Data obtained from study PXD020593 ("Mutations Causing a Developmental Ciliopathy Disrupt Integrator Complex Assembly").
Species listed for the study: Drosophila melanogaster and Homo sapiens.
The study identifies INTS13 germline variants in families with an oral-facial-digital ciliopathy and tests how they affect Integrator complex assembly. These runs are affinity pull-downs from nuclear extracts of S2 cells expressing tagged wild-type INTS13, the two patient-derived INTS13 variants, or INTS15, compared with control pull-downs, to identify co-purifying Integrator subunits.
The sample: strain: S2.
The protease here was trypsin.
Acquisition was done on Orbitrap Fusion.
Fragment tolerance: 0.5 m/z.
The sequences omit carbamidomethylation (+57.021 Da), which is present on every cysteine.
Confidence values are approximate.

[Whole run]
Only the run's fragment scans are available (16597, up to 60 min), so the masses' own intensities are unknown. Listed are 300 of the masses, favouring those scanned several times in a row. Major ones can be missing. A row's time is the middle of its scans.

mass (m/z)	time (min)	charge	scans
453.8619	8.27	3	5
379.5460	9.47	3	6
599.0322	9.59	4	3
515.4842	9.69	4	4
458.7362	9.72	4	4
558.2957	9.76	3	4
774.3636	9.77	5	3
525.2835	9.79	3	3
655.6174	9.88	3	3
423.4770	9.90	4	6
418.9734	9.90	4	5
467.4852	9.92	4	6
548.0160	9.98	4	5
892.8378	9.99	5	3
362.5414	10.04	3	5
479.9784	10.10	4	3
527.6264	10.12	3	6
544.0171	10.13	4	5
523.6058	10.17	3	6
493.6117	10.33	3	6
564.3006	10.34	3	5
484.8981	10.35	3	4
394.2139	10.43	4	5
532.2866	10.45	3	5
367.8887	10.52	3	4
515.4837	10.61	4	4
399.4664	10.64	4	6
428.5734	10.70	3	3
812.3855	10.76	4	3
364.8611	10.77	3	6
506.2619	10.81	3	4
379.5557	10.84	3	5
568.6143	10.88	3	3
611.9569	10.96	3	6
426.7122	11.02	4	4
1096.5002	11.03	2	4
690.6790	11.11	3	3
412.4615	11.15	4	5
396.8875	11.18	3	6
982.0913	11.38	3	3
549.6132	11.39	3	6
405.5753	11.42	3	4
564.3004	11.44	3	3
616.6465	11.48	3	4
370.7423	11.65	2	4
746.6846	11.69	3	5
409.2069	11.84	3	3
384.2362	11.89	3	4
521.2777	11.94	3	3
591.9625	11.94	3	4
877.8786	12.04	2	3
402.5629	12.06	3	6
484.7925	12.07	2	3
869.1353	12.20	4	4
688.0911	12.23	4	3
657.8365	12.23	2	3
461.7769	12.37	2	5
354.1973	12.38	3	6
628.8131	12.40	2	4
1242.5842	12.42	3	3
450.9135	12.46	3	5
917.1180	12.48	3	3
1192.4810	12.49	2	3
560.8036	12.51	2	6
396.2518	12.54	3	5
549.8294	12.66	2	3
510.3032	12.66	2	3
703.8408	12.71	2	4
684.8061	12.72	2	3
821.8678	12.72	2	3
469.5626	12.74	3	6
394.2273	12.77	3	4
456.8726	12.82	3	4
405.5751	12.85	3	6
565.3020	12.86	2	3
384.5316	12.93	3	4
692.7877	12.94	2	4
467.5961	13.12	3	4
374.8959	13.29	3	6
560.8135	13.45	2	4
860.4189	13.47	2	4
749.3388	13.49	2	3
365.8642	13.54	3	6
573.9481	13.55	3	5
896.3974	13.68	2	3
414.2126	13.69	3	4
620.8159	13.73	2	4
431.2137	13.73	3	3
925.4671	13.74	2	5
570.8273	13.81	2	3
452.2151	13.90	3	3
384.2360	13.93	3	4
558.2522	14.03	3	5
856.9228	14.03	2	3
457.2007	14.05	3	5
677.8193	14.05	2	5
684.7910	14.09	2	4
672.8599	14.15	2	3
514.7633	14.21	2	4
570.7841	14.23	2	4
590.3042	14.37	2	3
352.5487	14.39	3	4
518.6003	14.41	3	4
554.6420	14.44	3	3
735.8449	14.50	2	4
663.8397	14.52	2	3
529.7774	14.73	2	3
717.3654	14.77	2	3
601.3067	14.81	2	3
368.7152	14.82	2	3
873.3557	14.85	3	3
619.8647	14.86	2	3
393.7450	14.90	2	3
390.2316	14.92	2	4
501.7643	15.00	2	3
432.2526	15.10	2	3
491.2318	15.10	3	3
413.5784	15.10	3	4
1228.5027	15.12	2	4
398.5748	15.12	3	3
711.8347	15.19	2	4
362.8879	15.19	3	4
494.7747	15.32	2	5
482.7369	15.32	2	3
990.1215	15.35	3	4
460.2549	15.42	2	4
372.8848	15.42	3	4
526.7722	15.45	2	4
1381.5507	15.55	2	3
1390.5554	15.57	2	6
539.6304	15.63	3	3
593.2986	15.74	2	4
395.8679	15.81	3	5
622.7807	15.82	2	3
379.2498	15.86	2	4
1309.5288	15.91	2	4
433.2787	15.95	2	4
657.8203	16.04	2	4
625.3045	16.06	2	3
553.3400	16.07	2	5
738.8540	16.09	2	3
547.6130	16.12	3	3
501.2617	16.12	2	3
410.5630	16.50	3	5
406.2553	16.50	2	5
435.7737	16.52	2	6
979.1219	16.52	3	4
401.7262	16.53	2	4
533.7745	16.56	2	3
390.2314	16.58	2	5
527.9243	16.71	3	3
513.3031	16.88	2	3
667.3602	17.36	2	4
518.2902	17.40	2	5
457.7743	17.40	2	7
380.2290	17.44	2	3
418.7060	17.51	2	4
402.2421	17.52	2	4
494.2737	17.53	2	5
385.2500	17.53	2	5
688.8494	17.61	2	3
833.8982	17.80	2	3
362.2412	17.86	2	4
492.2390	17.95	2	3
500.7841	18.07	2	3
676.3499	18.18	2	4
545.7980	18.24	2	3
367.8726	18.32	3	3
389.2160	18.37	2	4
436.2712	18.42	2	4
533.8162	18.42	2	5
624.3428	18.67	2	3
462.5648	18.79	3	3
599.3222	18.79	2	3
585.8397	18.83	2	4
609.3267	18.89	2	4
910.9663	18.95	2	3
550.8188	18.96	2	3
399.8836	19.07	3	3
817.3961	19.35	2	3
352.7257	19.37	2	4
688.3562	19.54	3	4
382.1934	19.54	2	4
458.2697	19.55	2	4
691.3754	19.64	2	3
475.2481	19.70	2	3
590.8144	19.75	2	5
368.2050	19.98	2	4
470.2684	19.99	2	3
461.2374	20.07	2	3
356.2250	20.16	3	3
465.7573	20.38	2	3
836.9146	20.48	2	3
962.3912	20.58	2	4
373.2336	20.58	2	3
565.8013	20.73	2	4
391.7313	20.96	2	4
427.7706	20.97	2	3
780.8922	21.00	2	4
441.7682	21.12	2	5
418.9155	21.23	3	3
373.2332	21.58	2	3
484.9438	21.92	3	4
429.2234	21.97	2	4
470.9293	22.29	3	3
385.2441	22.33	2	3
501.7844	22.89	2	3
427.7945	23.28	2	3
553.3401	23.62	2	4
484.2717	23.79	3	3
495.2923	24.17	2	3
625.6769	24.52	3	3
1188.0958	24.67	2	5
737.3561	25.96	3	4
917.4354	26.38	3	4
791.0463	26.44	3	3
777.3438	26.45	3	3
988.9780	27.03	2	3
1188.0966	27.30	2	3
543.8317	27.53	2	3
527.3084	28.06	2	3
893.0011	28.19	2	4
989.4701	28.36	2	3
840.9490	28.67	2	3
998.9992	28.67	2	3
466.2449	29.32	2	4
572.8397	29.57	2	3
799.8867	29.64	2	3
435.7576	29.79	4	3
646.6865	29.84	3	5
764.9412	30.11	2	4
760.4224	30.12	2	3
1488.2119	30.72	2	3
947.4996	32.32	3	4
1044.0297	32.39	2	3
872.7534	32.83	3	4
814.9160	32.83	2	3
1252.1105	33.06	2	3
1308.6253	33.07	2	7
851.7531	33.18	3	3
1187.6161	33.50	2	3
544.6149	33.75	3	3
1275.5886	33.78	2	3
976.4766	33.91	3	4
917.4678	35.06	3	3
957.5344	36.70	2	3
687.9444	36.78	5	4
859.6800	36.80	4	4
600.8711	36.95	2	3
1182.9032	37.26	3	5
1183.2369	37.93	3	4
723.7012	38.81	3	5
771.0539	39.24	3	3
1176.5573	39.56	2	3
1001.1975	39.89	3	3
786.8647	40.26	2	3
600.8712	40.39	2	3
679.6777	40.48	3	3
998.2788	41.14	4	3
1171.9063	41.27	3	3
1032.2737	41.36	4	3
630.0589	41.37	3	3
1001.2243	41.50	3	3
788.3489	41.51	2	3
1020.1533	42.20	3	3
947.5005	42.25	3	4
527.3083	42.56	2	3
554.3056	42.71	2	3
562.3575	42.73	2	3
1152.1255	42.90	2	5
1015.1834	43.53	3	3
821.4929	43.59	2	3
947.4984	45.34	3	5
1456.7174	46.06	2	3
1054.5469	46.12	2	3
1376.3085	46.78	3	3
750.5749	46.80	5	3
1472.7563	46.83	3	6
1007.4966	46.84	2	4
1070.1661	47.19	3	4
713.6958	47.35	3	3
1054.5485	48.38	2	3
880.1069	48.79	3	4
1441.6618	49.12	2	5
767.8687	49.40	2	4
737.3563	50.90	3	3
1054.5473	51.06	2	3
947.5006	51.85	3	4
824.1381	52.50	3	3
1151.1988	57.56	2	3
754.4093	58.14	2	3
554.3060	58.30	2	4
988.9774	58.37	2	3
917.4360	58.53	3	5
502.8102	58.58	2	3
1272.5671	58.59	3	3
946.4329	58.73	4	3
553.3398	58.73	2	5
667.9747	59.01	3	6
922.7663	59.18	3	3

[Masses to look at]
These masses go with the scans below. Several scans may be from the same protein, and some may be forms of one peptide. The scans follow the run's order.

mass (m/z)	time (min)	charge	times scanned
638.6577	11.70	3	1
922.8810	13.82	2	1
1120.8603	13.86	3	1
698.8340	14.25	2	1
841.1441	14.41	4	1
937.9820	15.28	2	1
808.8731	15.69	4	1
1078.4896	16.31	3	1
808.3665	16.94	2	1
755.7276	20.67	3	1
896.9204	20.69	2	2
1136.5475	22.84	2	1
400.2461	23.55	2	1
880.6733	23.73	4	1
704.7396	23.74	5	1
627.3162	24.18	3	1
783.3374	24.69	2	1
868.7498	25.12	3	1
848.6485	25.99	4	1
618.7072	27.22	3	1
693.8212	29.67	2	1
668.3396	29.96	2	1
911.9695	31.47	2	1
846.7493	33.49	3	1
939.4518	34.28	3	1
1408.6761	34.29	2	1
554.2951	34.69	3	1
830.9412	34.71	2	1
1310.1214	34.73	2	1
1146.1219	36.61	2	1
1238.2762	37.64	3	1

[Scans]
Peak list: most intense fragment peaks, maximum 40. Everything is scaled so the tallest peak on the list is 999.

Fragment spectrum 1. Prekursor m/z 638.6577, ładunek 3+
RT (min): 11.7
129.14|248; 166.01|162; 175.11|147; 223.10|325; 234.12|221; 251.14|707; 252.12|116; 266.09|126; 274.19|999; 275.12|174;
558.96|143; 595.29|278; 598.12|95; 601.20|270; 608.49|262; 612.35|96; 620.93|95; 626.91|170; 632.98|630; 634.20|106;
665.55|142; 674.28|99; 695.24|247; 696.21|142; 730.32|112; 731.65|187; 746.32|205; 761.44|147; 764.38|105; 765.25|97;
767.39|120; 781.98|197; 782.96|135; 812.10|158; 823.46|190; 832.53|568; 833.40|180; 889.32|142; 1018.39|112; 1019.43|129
Best candidate: LHTTTQTLEQKEDDVR [99%]
Annotated peaks:
y1	175.11
a2	223.10
b2	251.14
y2	274.19
y15^3	601.20
precursor-18^3	632.98
y12^2	731.65
y6	761.44
y13^2	781.98
b14-18^2	812.10
y14-18^2	823.46
y14^2	832.53
y7	889.32
y8	1018.39

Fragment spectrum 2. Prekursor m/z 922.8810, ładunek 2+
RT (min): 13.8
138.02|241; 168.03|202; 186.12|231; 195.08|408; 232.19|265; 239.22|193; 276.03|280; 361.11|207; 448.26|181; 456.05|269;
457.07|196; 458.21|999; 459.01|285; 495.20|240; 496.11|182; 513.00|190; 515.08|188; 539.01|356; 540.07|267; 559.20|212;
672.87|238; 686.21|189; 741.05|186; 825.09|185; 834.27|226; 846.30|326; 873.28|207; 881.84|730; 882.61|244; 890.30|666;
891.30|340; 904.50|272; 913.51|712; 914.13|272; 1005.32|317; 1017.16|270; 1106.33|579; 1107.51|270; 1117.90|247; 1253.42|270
Best candidate: QM[+15.9949]NTTFTDGCNTPEGR [99%]
Annotated peaks:
y2	232.19
b2	276.03
y3	361.11
y4	458.21
y5	559.20
y8-17	873.28
y8	890.30
y8 isotope	891.30
precursor-18^2	913.51
y9	1005.32
y10	1106.33
y10 isotope	1107.51
y11	1253.42

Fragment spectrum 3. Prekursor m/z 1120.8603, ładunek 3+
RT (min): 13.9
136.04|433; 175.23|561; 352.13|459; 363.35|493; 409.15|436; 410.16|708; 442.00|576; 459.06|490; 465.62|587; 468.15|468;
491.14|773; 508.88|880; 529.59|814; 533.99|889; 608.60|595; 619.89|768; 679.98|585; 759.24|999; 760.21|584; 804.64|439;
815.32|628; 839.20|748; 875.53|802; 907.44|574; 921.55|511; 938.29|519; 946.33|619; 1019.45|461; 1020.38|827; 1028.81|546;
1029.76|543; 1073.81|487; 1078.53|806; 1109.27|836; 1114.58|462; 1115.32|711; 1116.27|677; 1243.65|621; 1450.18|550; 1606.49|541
Best candidate: KSASSTGANAGAGEDGKADAQNGGEAVTVAGGDVGGAR [90%]
Annotated peaks:
y1	175.23
y5	459.06
y9	759.24
y9 isotope	760.21
b10	875.53
b21^2	938.29
b35^3 or y23-18^2	1020.38
y37^3	1078.53
precursor-18^3	1115.32
y28^2	1243.65

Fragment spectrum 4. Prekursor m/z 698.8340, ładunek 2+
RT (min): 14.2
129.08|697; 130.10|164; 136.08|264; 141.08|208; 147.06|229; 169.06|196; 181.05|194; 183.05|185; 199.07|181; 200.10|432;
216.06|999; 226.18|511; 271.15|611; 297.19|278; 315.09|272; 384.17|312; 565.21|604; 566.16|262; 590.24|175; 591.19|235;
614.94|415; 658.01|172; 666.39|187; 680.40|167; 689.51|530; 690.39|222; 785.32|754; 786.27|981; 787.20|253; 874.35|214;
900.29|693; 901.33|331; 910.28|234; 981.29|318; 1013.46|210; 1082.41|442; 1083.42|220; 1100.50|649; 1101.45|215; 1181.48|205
Best candidate: SQVTAETDPASYK [99%]
Annotated peaks:
y1-18	129.08
imm Y	136.08
y1	147.06
b2-17	199.07
b2	216.06
b3-18	297.19
b3	315.09
y5	565.21
y5 isotope	566.16
y11^2	591.19
y6	680.40
precursor-18^2	689.51
y8	910.28
y9	981.29
y10	1082.41
y10 isotope	1083.42
y11	1181.48

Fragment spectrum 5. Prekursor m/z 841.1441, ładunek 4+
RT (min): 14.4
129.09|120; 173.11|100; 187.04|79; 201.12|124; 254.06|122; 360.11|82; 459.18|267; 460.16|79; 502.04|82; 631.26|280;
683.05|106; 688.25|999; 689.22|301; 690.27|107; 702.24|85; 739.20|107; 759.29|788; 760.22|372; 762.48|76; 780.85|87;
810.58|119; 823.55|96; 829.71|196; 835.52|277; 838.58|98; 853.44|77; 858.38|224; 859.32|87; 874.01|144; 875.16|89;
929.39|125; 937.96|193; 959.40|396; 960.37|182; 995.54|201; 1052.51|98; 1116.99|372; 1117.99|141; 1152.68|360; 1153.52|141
Against scan 3, the neutral mass is about 0.99 Da heavier. Recurring here: that scan's b21^2, y5 and y9.
Best candidate: KSASSTGANAGAGEDGKADAQN[+0.9840]GGEAVTVAGGDVGGAR [95%]
Annotated peaks:
y4	360.11
y5	459.18
y5 isotope	460.16
b12^2	502.04
y7	631.26
b23^3	683.05
y8	688.25
y8 isotope	689.22
b24^3	702.24
y9	759.29
y9 isotope	760.22
b18^2	780.85
b28^3 or y19-17^2	835.52
b19^2	838.58
y29^3	853.44
y10	858.38
y10 isotope	859.32
b20^2	874.01
b21-17^2 or b21-18^2	929.39
b21^2	937.96
y11	959.40
y11 isotope	960.37
b22^2	995.54
b24^2	1052.51
b25^2	1116.99
b26^2	1152.68

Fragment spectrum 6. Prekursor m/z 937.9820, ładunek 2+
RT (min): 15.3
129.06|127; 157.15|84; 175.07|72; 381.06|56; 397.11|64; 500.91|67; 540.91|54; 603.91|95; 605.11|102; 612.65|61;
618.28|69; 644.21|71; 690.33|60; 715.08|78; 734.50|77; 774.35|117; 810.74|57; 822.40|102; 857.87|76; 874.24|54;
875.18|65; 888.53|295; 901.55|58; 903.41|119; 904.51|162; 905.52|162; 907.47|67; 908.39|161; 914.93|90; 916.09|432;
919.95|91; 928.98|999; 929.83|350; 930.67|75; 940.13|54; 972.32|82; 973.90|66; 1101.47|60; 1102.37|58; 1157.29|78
Best candidate: RPTASATTADETQVLTGR [90%]
Annotated peaks:
a1	129.06
y1-18	157.15
y1	175.07
y7	774.35
b16^2	822.40
y8	903.41
precursor-18^2	928.98
b10	972.32
b11	1101.47

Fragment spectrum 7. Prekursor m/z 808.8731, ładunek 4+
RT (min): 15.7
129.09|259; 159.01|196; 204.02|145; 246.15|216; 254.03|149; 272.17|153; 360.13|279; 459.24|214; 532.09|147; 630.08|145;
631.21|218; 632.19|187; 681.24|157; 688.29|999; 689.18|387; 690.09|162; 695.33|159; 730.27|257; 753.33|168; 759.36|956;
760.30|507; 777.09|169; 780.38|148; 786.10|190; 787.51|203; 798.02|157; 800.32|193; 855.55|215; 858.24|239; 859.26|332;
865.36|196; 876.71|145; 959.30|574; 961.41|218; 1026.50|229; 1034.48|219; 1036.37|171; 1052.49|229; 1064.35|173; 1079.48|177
Against scan 5, this peptide measures about 129.08 Da lighter. The peaks in common include that scan's y4, y5, y7, y8 and y9. Shifted by that mass, divided by the ion's charge: that scan's b25^2 to 1052.49 (b24^2 here).
Best candidate: SASSTGANAGAGEDGKADAQNGGEAVTVAGGDVGGAR [90%]
Annotated peaks:
b2	159.01
y2	246.15
y4	360.13
y5	459.24
y7	631.21
b16^2	681.24
y8	688.29
y8 isotope	689.18
b9-17	730.27
y9	759.36
y9 isotope	760.30
b11-17 or y10	858.24
b20-17^2 or b20-18^2	865.36
y11 or b22^2	959.30
b24^2	1052.49

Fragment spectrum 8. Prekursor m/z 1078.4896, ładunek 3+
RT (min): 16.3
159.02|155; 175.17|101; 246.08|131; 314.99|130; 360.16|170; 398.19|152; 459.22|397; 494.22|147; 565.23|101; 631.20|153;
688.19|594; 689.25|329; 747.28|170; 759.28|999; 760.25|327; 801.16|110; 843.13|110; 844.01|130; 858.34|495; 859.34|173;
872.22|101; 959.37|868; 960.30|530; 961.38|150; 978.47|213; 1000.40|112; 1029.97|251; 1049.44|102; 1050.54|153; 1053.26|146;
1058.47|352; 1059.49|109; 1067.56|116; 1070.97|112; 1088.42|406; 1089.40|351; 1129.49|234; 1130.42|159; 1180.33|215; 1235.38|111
Relative to scan 7, the neutral mass is about 0.98 Da heavier. The peaks in common include scan 7's b2, y2, y4, y5, y7, y8 and y9.
Best candidate: SASSTGANAGAGEDGKADAQN[+0.9840]GGEAVTVAGGDVGGAR [85%]
Annotated peaks:
b2	159.02
y1	175.17
y2	246.08
b4-18	314.99
y4	360.16
y5	459.22
y13^2	565.23
y7	631.20
y8	688.19
y8 isotope	689.25
b9	747.28
y9	759.28
y9 isotope	760.25
y19^2	844.01
y10	858.34
y10 isotope	859.34
y11	959.37
y11 isotope	960.30
y23^2	1029.97
y36^3	1049.44
b24^2	1053.26
y12	1058.47
y12 isotope	1059.49
b25^2	1088.42
y13	1129.49
y13 isotope	1130.42

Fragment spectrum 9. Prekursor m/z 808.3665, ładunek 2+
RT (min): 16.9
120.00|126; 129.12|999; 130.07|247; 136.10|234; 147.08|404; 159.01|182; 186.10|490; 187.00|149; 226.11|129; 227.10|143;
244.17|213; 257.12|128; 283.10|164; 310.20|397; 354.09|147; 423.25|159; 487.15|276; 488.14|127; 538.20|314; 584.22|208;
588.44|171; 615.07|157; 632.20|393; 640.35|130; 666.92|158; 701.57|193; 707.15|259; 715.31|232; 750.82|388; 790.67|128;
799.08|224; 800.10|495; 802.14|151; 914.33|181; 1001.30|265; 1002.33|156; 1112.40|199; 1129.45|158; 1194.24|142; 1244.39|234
Best candidate: DAGKDQSNFDDIYK [99%]
Annotated peaks:
imm F	120.00
y1-18	129.12
imm Y	136.10
y1	147.08
a2	159.01
b3-18	226.11
b3	244.17
y2	310.20
b4-18	354.09
y3	423.25
b5	487.15
y4	538.20
b6	615.07
y12^2	715.31
y13^2	750.82
y7	914.33
y8	1001.30
y8 isotope	1002.33
y9-17	1112.40
y9	1129.45
y10	1244.39

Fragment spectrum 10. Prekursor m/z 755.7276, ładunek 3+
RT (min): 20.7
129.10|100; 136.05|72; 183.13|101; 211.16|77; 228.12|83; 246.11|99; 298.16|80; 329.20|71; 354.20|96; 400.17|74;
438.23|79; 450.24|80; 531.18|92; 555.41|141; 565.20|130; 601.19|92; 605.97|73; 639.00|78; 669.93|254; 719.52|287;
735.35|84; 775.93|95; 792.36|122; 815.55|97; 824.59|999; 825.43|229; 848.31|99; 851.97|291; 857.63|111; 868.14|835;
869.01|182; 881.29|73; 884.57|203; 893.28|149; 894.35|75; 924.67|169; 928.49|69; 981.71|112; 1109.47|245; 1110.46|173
Best candidate: GDMNLSPIVGATPQKPTGTAPGR [99%]
Annotated peaks:
y3	329.20
b5	531.18
y11^2	555.41
b6-17	601.19
y12^2	605.97
y14^2	669.93
y15^2	719.52
y16^2	775.93
y17-18^2	815.55
y17^2	824.59
y18^2	868.14
y9	884.57
y19^2 or b19-18^2	924.67
y20^2	981.71
y11	1109.47
y11 isotope	1110.46

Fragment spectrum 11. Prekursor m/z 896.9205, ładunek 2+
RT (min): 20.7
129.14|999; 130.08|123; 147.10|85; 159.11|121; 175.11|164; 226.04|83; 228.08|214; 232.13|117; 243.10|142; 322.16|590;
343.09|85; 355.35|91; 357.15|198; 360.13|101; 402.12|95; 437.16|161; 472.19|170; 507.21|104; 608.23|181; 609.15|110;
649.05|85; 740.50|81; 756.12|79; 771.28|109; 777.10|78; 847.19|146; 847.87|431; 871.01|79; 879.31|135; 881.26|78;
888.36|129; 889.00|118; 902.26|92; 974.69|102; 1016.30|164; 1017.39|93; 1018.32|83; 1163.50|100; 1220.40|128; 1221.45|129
Best candidate: VKEDTGFNMYTFQGR [99%]
Annotated peaks:
y1	175.11
b2	228.08
y2	232.13
y3-17	343.09
b3	357.15
y3	360.13
b4	472.19
y4	507.21
y5	608.23
y6	771.28
y14^2	847.87
y7	902.26
y8	1016.30
y8 isotope	1017.39
y9	1163.50
y10	1220.40

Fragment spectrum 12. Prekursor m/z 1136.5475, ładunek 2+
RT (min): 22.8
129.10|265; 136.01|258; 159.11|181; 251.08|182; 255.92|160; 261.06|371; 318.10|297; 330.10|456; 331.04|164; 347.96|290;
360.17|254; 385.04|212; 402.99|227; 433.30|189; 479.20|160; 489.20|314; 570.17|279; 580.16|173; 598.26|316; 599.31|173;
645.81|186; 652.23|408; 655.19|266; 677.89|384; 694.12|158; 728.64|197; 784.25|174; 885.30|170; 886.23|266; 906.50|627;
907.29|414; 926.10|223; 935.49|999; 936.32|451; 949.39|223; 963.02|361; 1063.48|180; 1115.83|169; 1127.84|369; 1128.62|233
Best candidate: FSIIHGETNSSNVSFYEVNK [99%]
Annotated peaks:
y1-18	129.10
imm Y	136.01
y2	261.06
b3-18	330.10
b3	347.96
y3	360.17
y4	489.20
a5	570.17
b5-18	580.16
b5	598.26
y5	652.23
b6	655.19
b7	784.25
b8	885.30
y7	886.23
y16^2	906.50
y17^2	963.02
b19^2 or y19^2	1063.48
precursor-18^2	1127.84

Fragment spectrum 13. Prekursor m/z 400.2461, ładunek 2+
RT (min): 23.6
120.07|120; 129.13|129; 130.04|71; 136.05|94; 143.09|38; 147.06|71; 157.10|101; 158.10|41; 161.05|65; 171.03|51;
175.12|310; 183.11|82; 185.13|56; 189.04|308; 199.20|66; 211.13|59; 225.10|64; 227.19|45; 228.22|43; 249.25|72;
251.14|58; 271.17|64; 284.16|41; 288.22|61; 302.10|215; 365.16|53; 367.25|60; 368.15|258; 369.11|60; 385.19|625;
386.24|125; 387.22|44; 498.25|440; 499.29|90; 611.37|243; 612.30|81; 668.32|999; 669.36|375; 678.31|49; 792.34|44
Best candidate: MGLLPLR [99%]
Annotated peaks:
y1-18	157.10
a2	161.05
b2-18	171.03
y1	175.12
b2	189.04
y2-17	271.17
b3-18	284.16
y2	288.22
b3	302.10
y3-18	367.25
y3-17	368.15
y3-17 isotope	369.11
y3	385.19
y3 isotope	386.24
y4	498.25
y4 isotope	499.29
y5	611.37
y5 isotope	612.30
y6	668.32
y6 isotope	669.36

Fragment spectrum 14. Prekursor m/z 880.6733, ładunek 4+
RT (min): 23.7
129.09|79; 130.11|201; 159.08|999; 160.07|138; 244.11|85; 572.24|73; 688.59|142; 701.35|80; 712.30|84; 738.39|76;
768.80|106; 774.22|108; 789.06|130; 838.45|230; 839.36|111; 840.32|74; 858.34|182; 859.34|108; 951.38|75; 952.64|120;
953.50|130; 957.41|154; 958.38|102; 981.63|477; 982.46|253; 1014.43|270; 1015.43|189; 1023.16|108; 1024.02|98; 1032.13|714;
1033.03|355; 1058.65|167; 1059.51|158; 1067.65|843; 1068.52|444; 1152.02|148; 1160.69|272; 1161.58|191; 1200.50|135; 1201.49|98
Best candidate: KVNSNESVVGWWATGNDVTNHSSVIHEYYAR [90%]
Annotated peaks:
imm W	159.08
y4	572.24
y18^3	688.59
y5	701.35
y19^3	712.30
y12^2	738.39
y20^3	774.22
y13^2 or b22-18^3	789.06
y6 or y14^2	838.45
b8	858.34
b8 isotope	859.34
y7	951.38
b9	957.41
b9 isotope	958.38
y17^2	981.63
b10	1014.43
b10 isotope	1015.43
b19^2	1023.16
y18^2	1032.13
y19-18^2	1058.65
y19^2	1067.65
y20^2	1160.69
b11	1200.50
b11 isotope	1201.49

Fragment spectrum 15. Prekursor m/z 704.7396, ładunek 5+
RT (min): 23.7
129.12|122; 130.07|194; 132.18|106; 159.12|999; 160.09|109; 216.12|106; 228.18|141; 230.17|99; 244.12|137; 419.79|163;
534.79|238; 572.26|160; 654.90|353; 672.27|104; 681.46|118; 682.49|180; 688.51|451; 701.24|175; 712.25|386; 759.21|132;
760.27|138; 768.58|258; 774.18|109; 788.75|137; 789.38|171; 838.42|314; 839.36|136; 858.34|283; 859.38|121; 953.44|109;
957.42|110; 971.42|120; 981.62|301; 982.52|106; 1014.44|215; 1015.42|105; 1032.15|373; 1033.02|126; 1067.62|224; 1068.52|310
The same neutral mass as scan 14, at another charge and at about the same time. Shared peaks include scan 14's y4, y5, y17^2, y18^2, y18^3, y19^2, y19^3 and y20^3.
Best candidate: KVNSNESVVGWWATGNDVTNHSSVIHEYYAR [99%]
Annotated peaks:
imm W	159.12
b2	228.18
y6^2	419.79
y4	572.26
y17^3	654.90
b6	672.27
y11^2	681.46
y18^3	688.51
y5	701.24
y19^3	712.25
b7	759.21
y20^3	774.18
y6 or y14^2	838.42
b8	858.34
b8 isotope	859.38
y16^2	953.44
b9	957.42
y17^2	981.62
b10	1014.44
b10 isotope	1015.42
y18^2	1032.15
y19^2	1067.62

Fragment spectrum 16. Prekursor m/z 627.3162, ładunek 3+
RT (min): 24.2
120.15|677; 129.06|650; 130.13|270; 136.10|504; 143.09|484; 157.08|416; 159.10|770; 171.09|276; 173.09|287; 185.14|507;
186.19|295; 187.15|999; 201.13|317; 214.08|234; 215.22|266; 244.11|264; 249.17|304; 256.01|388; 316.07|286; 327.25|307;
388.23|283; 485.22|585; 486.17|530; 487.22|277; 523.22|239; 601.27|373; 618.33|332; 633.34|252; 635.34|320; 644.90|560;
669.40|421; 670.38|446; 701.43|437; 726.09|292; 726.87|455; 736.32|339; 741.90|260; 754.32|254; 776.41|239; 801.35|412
Best candidate: DAEYLSAESISNSLRPK [99%]
Annotated peaks:
y1-18	129.06
imm Y	136.10
a2	159.10
b2	187.15
y2	244.11
b3	316.07
y11^2	601.27
y12^2	644.90
y13^2	701.43
y7	801.35

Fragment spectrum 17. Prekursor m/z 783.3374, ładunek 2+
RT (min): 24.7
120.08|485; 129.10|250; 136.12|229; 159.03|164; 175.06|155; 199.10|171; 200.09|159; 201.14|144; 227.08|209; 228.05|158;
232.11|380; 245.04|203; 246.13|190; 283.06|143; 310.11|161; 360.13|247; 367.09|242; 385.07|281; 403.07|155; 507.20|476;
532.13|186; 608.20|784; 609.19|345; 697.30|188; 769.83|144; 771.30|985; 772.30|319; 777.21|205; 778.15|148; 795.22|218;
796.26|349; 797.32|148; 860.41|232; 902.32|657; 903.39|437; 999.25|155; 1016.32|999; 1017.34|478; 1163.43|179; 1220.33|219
Relative to scan 11, this peptide measures about 227.17 Da lighter. Shared peaks include that scan's y2, y3, y4, y5, y6, y7, y8 and y9. Shifted by that mass: scan 11's b4 to 245.04 (b2 here).
Best candidate: EDTGFNMYTFQGR [99%]
Annotated peaks:
imm F	120.08
imm Y	136.12
y1	175.06
b2-18	227.08
y2	232.11
b2	245.04
y3	360.13
b4-18	385.07
b4	403.07
y4	507.20
b5-18	532.13
y5	608.20
y5 isotope	609.19
y6	771.30
y6 isotope	772.30
b7-18	777.21
b7	795.22
y7	902.32
y7 isotope	903.39
y8	1016.32
y8 isotope	1017.34
y9	1163.43

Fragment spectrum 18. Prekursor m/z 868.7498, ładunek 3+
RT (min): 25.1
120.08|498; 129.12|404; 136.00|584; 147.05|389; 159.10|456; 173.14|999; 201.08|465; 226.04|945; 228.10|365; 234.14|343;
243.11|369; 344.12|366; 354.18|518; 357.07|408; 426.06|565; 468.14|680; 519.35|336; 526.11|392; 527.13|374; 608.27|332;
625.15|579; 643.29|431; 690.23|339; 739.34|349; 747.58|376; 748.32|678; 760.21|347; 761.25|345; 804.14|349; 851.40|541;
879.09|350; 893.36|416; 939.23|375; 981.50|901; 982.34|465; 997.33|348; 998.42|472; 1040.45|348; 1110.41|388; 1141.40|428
Best candidate: TVN[+0.9840]GGNVPQQNPQQTFDMQALTSK [75%] or TVNGGN[+0.9840]VPQQNPQQTFDMQALTSK [10%]
Same sequence; the site is what is uncertain.
Annotated peaks (first sequence):
imm F	120.08
y1	147.05
a2	173.14
b2	201.08
y2	234.14
y5	519.35
b7	643.29
y13^2	748.32
y8	893.36
y17^2	981.50
y9	1040.45
b11	1110.41
y10	1141.40

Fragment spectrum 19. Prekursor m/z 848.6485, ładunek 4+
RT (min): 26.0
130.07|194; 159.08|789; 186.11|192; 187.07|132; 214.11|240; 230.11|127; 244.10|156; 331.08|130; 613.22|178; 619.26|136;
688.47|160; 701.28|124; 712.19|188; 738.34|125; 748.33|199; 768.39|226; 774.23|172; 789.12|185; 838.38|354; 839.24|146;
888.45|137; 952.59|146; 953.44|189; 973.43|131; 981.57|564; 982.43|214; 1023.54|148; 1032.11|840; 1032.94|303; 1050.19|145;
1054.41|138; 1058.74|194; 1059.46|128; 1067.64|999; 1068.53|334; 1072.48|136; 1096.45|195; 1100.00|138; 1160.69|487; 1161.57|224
Against scan 15, the neutral mass is about 128.10 Da lighter. Shared peaks include that scan's y5, y16^2, y17^2, y18^2, y18^3, y19^2 and y20^3.
Best candidate: VNSNESVVGWWATGNDVTNHSSVIHEYYAR [90%]
Annotated peaks:
imm W	159.08
a2	186.11
b2	214.11
b6-18 or y10^2	613.22
y18^3	688.47
y5	701.28
y19^3 or b7-18	712.19
y12^2	738.34
y20^3	774.23
y13^2	789.12
y6	838.38
y6 isotope	839.24
y23^3	888.45
y16^2	953.44
y17^2	981.57
y18^2	1032.11
b10-18 or y28-18^3	1054.41
y19-18^2	1058.74
y19^2	1067.64
b10	1072.48
y20^2	1160.69

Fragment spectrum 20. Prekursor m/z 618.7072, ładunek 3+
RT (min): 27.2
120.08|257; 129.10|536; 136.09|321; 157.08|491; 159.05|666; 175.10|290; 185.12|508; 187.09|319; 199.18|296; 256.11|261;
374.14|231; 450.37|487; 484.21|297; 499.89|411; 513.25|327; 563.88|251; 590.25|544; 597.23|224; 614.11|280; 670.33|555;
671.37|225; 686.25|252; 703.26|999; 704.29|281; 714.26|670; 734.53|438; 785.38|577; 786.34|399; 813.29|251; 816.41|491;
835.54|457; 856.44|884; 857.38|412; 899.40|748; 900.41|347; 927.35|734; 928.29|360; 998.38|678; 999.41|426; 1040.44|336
Best candidate: KGTILTGNNVADVVVILK [90%]
Annotated peaks:
y3^2	187.09
b9^2	450.37
b10^2	499.89
b5	513.25
b6-17	597.23
y6	670.33
y7 or b8	785.38
y8	856.44
y8 isotope	857.38
b9	899.40
b9 isotope	900.41
b10	998.38
b10 isotope	999.41

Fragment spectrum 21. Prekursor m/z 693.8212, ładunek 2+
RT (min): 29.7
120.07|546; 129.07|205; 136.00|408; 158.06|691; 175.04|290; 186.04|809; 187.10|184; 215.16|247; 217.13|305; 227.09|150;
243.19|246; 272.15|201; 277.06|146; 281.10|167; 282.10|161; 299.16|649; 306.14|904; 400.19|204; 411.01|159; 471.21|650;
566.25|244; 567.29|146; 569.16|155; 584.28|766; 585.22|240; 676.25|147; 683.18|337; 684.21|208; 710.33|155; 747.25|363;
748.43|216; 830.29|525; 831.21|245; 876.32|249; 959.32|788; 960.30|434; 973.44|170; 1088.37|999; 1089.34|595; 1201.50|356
Best candidate: NALEEFVYDMR [99%]
Annotated peaks:
imm F	120.07
imm Y	136.00
a2	158.06
y1	175.04
b2	186.04
b3-18	281.10
b3	299.16
y2	306.14
a4	400.19
b4-17	411.01
y4-18	566.25
y4	584.28
y4 isotope	585.22
a6	676.25
y5	683.18
y6	830.29
y6 isotope	831.21
y7	959.32
y7 isotope	960.30
y8	1088.37
y8 isotope	1089.34
y9	1201.50

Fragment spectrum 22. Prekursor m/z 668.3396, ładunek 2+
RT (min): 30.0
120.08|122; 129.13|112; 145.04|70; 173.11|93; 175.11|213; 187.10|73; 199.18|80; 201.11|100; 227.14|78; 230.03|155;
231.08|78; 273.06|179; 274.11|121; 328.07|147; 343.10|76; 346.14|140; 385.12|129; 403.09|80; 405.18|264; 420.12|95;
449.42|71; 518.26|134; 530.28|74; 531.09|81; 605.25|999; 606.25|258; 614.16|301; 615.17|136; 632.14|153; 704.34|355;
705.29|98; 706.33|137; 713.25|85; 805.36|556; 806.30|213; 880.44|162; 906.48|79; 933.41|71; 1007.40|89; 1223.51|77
Best candidate: [-17.0265]-QFSGQTVSIMVR [99%]
Annotated peaks:
imm F	120.08
y1	175.11
y2	274.11
b3-18	328.07
b3	346.14
b4-18	385.12
b4	403.09
y3	405.18
y4	518.26
y10-18^2	530.28
b5	531.09
y5	605.25
y5 isotope	606.25
b6-18	614.16
b6	632.14
y6	704.34
y6 isotope	705.29
b7-18	713.25
y7	805.36
y7 isotope	806.30
y8	933.41

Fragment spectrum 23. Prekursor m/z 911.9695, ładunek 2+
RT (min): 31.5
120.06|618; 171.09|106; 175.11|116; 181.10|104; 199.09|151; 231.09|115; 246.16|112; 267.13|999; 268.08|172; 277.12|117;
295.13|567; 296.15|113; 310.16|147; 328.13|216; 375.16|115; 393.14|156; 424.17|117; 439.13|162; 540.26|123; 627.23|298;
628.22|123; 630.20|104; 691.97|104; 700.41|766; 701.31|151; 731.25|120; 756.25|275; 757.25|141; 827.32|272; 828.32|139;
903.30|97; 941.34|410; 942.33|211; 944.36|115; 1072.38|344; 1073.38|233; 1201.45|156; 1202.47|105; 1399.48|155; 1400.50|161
Best candidate: QFVIDYLNVTPDVSGR [90%]
Annotated peaks:
imm F	120.06
y1	175.11
b3	375.16
y6	630.20
y7	731.25
precursor-18^2	903.30
y9	944.36

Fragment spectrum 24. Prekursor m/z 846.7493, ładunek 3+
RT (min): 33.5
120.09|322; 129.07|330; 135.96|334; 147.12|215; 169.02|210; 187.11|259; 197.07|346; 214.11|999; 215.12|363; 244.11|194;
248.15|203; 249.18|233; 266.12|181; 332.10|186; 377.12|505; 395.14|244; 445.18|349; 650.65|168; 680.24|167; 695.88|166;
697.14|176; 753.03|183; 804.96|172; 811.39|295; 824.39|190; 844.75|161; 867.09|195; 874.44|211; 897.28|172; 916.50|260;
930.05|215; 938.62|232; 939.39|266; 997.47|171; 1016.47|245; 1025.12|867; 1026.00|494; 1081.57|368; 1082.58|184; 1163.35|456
Best candidate: VNYLGEDQHFGPEQLTAMLFTK [90%]
Annotated peaks:
imm F	120.09
y1-18	129.07
imm Y	135.96
y1	147.12
b2-17	197.07
b2	214.11
y2	248.15
b3	377.12
y3	395.14
y7	811.39
y15^2	874.44
y18^2	1025.12
y19^2	1081.57
y20^2	1163.35

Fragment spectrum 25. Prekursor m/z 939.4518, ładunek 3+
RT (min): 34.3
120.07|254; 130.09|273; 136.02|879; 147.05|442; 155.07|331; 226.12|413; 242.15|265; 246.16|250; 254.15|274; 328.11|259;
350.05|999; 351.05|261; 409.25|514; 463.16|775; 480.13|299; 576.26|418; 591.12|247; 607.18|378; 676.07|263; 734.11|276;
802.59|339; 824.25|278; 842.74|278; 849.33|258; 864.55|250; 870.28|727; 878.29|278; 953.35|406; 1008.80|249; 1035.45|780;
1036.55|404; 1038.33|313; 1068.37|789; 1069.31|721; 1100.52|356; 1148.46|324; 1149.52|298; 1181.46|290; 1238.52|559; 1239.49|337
Best candidate: DAYLLQNCFSPGVIGIDENETAYVK [99%]
Annotated peaks:
imm F	120.07
y1-17	130.09
imm Y	136.02
y1	147.05
y2	246.16
b3	350.05
b3 isotope	351.05
y3	409.25
b4	463.16
y4	480.13
b5	576.26
y10^2	591.12
y12^2	676.07
y15^2	802.59
y7	824.25
y8	953.35
y9	1068.37
y10	1181.46
y11	1238.52
y11 isotope	1239.49

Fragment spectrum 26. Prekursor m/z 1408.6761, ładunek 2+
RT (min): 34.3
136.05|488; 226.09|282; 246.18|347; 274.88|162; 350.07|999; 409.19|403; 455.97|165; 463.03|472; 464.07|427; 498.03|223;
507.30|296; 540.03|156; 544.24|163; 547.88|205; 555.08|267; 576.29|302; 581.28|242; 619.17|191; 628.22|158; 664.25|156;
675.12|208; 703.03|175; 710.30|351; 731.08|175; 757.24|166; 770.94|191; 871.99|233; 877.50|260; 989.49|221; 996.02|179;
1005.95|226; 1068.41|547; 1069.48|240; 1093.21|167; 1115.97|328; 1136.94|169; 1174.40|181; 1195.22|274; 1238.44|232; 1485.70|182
The same neutral mass as scan 25, at another charge and at about the same time. Shared peaks include scan 25's b3, b4, b5, y2, y3, y9 and y11.
Best candidate: DAYLLQNCFSPGVIGIDENETAYVK [90%]
Annotated peaks:
imm Y	136.05
y2	246.18
b3	350.07
y3	409.19
b4	463.03
b5	576.29
y5	581.28
y6	710.30
y9	1068.41
y9 isotope	1069.48
y11	1238.44

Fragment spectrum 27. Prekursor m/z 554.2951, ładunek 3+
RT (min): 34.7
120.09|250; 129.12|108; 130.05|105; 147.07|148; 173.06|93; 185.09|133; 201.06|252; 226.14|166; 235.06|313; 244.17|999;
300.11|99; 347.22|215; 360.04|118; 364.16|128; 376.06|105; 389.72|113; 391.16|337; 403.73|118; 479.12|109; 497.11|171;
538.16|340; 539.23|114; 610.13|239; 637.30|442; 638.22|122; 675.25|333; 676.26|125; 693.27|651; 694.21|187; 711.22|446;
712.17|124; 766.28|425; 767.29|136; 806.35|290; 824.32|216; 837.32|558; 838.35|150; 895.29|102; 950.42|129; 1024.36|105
Best candidate: HPFDLTLAEVFFPK [99%]
Annotated peaks:
imm F	120.09
y1	147.07
y2-18	226.14
b2	235.06
y2	244.17
b3-18	364.16
y3	391.16
b7-18^2	403.73
b4-18	479.12
b4	497.11
y4	538.16
y4 isotope	539.23
b5	610.13
y5	637.30
y5 isotope	638.22
b6-18	693.27
b6-18 isotope	694.21
b6	711.22
b6 isotope	712.17
y6	766.28
y6 isotope	767.29
b7-18	806.35
b7	824.32
y7	837.32
y7 isotope	838.35
b8	895.29
y8	950.42
b9	1024.36

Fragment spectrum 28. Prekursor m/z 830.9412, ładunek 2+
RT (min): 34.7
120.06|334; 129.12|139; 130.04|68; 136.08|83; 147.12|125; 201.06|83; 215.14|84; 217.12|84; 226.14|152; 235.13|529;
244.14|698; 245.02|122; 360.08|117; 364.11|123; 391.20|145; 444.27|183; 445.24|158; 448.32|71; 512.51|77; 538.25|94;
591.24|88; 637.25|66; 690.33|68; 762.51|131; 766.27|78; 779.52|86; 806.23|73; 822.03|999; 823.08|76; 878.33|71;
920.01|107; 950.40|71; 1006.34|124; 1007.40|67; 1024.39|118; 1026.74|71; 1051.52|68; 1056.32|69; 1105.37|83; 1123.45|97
The same neutral mass as scan 27, at another charge and at about the same time. Shared peaks include scan 27's b9, y1, y2, y3, y4, y5, y6 and y8.
Best candidate: HPFDLTLAEVFFPK [99%]
Annotated peaks:
imm F	120.06
y1-18	129.12
y1	147.12
b2-18	217.12
y2-18	226.14
b2	235.13
y2	244.14
b3-18	364.11
y3	391.20
b8^2	448.32
y4	538.25
y5	637.25
y13^2	762.51
y6	766.27
precursor-18^2	822.03
b8-17	878.33
y8	950.40
b9	1024.39
y9	1051.52
b10	1123.45

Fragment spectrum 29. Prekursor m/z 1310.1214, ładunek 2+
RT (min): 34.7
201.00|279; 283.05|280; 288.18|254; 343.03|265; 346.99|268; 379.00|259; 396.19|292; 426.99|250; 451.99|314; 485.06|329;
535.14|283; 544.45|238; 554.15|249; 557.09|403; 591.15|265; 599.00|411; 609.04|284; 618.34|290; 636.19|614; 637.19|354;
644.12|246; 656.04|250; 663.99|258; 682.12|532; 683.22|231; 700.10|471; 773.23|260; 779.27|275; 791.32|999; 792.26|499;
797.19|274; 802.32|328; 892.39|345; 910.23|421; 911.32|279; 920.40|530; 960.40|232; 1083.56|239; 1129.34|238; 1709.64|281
Best candidate: SGCM[+15.9949]FTPIPVELTSYEPETFGLK [90%]
Annotated peaks:
b4	451.99
b5	599.00
y11^2	636.19
b6-18	682.12
b6-18 isotope	683.22
b6	700.10
y7-18	773.23
b7-18	779.27
y7	791.32
y7 isotope	792.26
b7	797.19
b8	910.23
b8 isotope	911.32
y8	920.40
y17^2	960.40
y9	1083.56
y15	1709.64

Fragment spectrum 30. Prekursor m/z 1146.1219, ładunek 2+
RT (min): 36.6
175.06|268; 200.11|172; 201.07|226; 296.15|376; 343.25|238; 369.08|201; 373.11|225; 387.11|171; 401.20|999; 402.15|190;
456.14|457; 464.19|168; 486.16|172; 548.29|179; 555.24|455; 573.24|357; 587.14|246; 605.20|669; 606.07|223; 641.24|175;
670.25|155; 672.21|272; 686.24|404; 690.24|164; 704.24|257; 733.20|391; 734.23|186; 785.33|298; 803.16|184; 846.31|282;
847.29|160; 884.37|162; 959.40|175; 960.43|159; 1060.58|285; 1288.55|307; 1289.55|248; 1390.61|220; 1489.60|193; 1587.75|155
Best candidate: LSLFGSVVVTGGNTLLQGFPER [99%]
Annotated peaks:
y1	175.06
b2	201.07
b3-18	296.15
y3	401.20
y3 isotope	402.15
y4	548.29
b6-18 or y5-18	587.14
y5 or b6	605.20
b7-18	686.24
b7	704.24
y6	733.20
y6 isotope	734.23
b8-18	785.33
y7	846.31
y7 isotope	847.29
b9-18	884.37
y8	959.40
y9 or b11	1060.58
y12	1288.55
y12 isotope	1289.55
y15	1587.75

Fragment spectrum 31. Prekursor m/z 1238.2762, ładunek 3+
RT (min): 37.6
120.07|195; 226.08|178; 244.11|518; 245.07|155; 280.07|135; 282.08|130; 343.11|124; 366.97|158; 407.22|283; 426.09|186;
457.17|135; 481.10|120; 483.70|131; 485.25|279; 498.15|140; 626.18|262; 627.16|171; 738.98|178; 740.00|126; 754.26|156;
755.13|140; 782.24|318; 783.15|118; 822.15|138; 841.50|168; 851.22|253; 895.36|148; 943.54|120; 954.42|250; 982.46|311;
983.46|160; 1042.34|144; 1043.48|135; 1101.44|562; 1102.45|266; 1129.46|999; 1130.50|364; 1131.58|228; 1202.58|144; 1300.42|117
Best candidate: none found

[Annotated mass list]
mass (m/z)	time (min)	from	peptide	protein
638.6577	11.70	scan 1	LHTTTQTLEQKEDDVR	Polr1G
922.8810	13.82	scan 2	QM[+15.9949]NTTFTDGCNTPEGR	AT29009p (Q32KC5)
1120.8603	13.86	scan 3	KSASSTGANAGAGEDGKADAQNGGEAVTVAGGDVGGAR	lost
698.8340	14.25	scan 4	SQVTAETDPASYK	AT29009p (Q32KC5)
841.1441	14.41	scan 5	KSASSTGANAGAGEDGKADAQN[+0.9840]GGEAVTVAGGDVGGAR	lost
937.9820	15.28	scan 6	RPTASATTADETQVLTGR	AT29009p (Q32KC5)
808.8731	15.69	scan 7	SASSTGANAGAGEDGKADAQNGGEAVTVAGGDVGGAR	lost
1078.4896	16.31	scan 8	SASSTGANAGAGEDGKADAQN[+0.9840]GGEAVTVAGGDVGGAR	lost
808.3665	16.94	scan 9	DAGKDQSNFDDIYK	Polr1C
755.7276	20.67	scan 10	GDMNLSPIVGATPQKPTGTAPGR	AT29009p (Q32KC5)
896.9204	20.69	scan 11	VKEDTGFNMYTFQGR	eIF3b
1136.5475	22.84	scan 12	FSIIHGETNSSNVSFYEVNK	eIF3b
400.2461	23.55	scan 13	MGLLPLR	Polr1C
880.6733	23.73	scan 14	KVNSNESVVGWWATGNDVTNHSSVIHEYYAR	eIF3f1
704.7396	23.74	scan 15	KVNSNESVVGWWATGNDVTNHSSVIHEYYAR	eIF3f1
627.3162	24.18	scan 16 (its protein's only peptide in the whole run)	DAEYLSAESISNSLRPK	FI01442p (A8E6I7) (rests on one peptide)
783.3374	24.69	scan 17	EDTGFNMYTFQGR	eIF3b
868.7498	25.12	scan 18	TVN[+0.9840]GGNVPQQNPQQTFDMQALTSK (site uncertain)	AT29009p (Q32KC5)
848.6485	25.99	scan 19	VNSNESVVGWWATGNDVTNHSSVIHEYYAR	eIF3f1
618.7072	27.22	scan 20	KGTILTGNNVADVVVILK	CG5641
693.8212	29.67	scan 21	NALEEFVYDMR	Hsp110
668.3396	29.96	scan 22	[-17.0265]-QFSGQTVSIMVR	RPA3
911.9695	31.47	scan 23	QFVIDYLNVTPDVSGR	Rbf
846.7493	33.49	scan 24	VNYLGEDQHFGPEQLTAMLFTK	Hsp110
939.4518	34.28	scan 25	DAYLLQNCFSPGVIGIDENETAYVK	Polr1C
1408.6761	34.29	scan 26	DAYLLQNCFSPGVIGIDENETAYVK	Polr1C
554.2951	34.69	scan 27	HPFDLTLAEVFFPK	CG5641
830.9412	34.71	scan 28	HPFDLTLAEVFFPK	CG5641
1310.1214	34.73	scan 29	SGCM[+15.9949]FTPIPVELTSYEPETFGLK	eIF3f1
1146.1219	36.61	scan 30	LSLFGSVVVTGGNTLLQGFPER	Bap55
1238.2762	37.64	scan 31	unassigned	-

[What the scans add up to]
- Scans 2, 4, 6, 10 and 18: 5 peptides of AT29009p (CG9028, Q32KC5). These scans cover residues 208-241, 291-313, 519-531 and 831-854 of its 891 residues.
- Scans 3, 5, 7 and 8: 2 peptides of LD30155p (lost, Q9VN21). These scans cover residues 499-536 of its 545 residues.
- Scans 9, 13, 25 and 26: 3 peptides of DNA-directed RNA polymerases I and III subunit RPAC1 (Polr1C, Q9VMX3). These scans cover residues 102-108, 144-157 and 242-266 of its 333 residues.
- Scans 11, 12 and 17: 3 peptides of Eukaryotic translation initiation factor 3 subunit B (eIF3b, Q0E940). These scans cover residues 459-478 and 556-570 of its 690 residues.
- Scans 14, 15, 19 and 29: 3 peptides of Eukaryotic translation initiation factor 3 subunit F-1 (eIF3f1, Q9VN50). These scans cover residues 78-108 and 144-166 of its 280 residues.
- Scans 20, 27 and 28: 2 peptides of Interleukin enhancer-binding factor 2 homolog (CG5641, Q9VG73). These scans cover residues 28-41 and 111-128 of its 396 residues.
- Scans 21 and 24: 2 peptides of Hsc70Cb, isoform G (Hsp110, M9MSL3). These scans cover residues 103-124 and 615-625 of its 836 residues.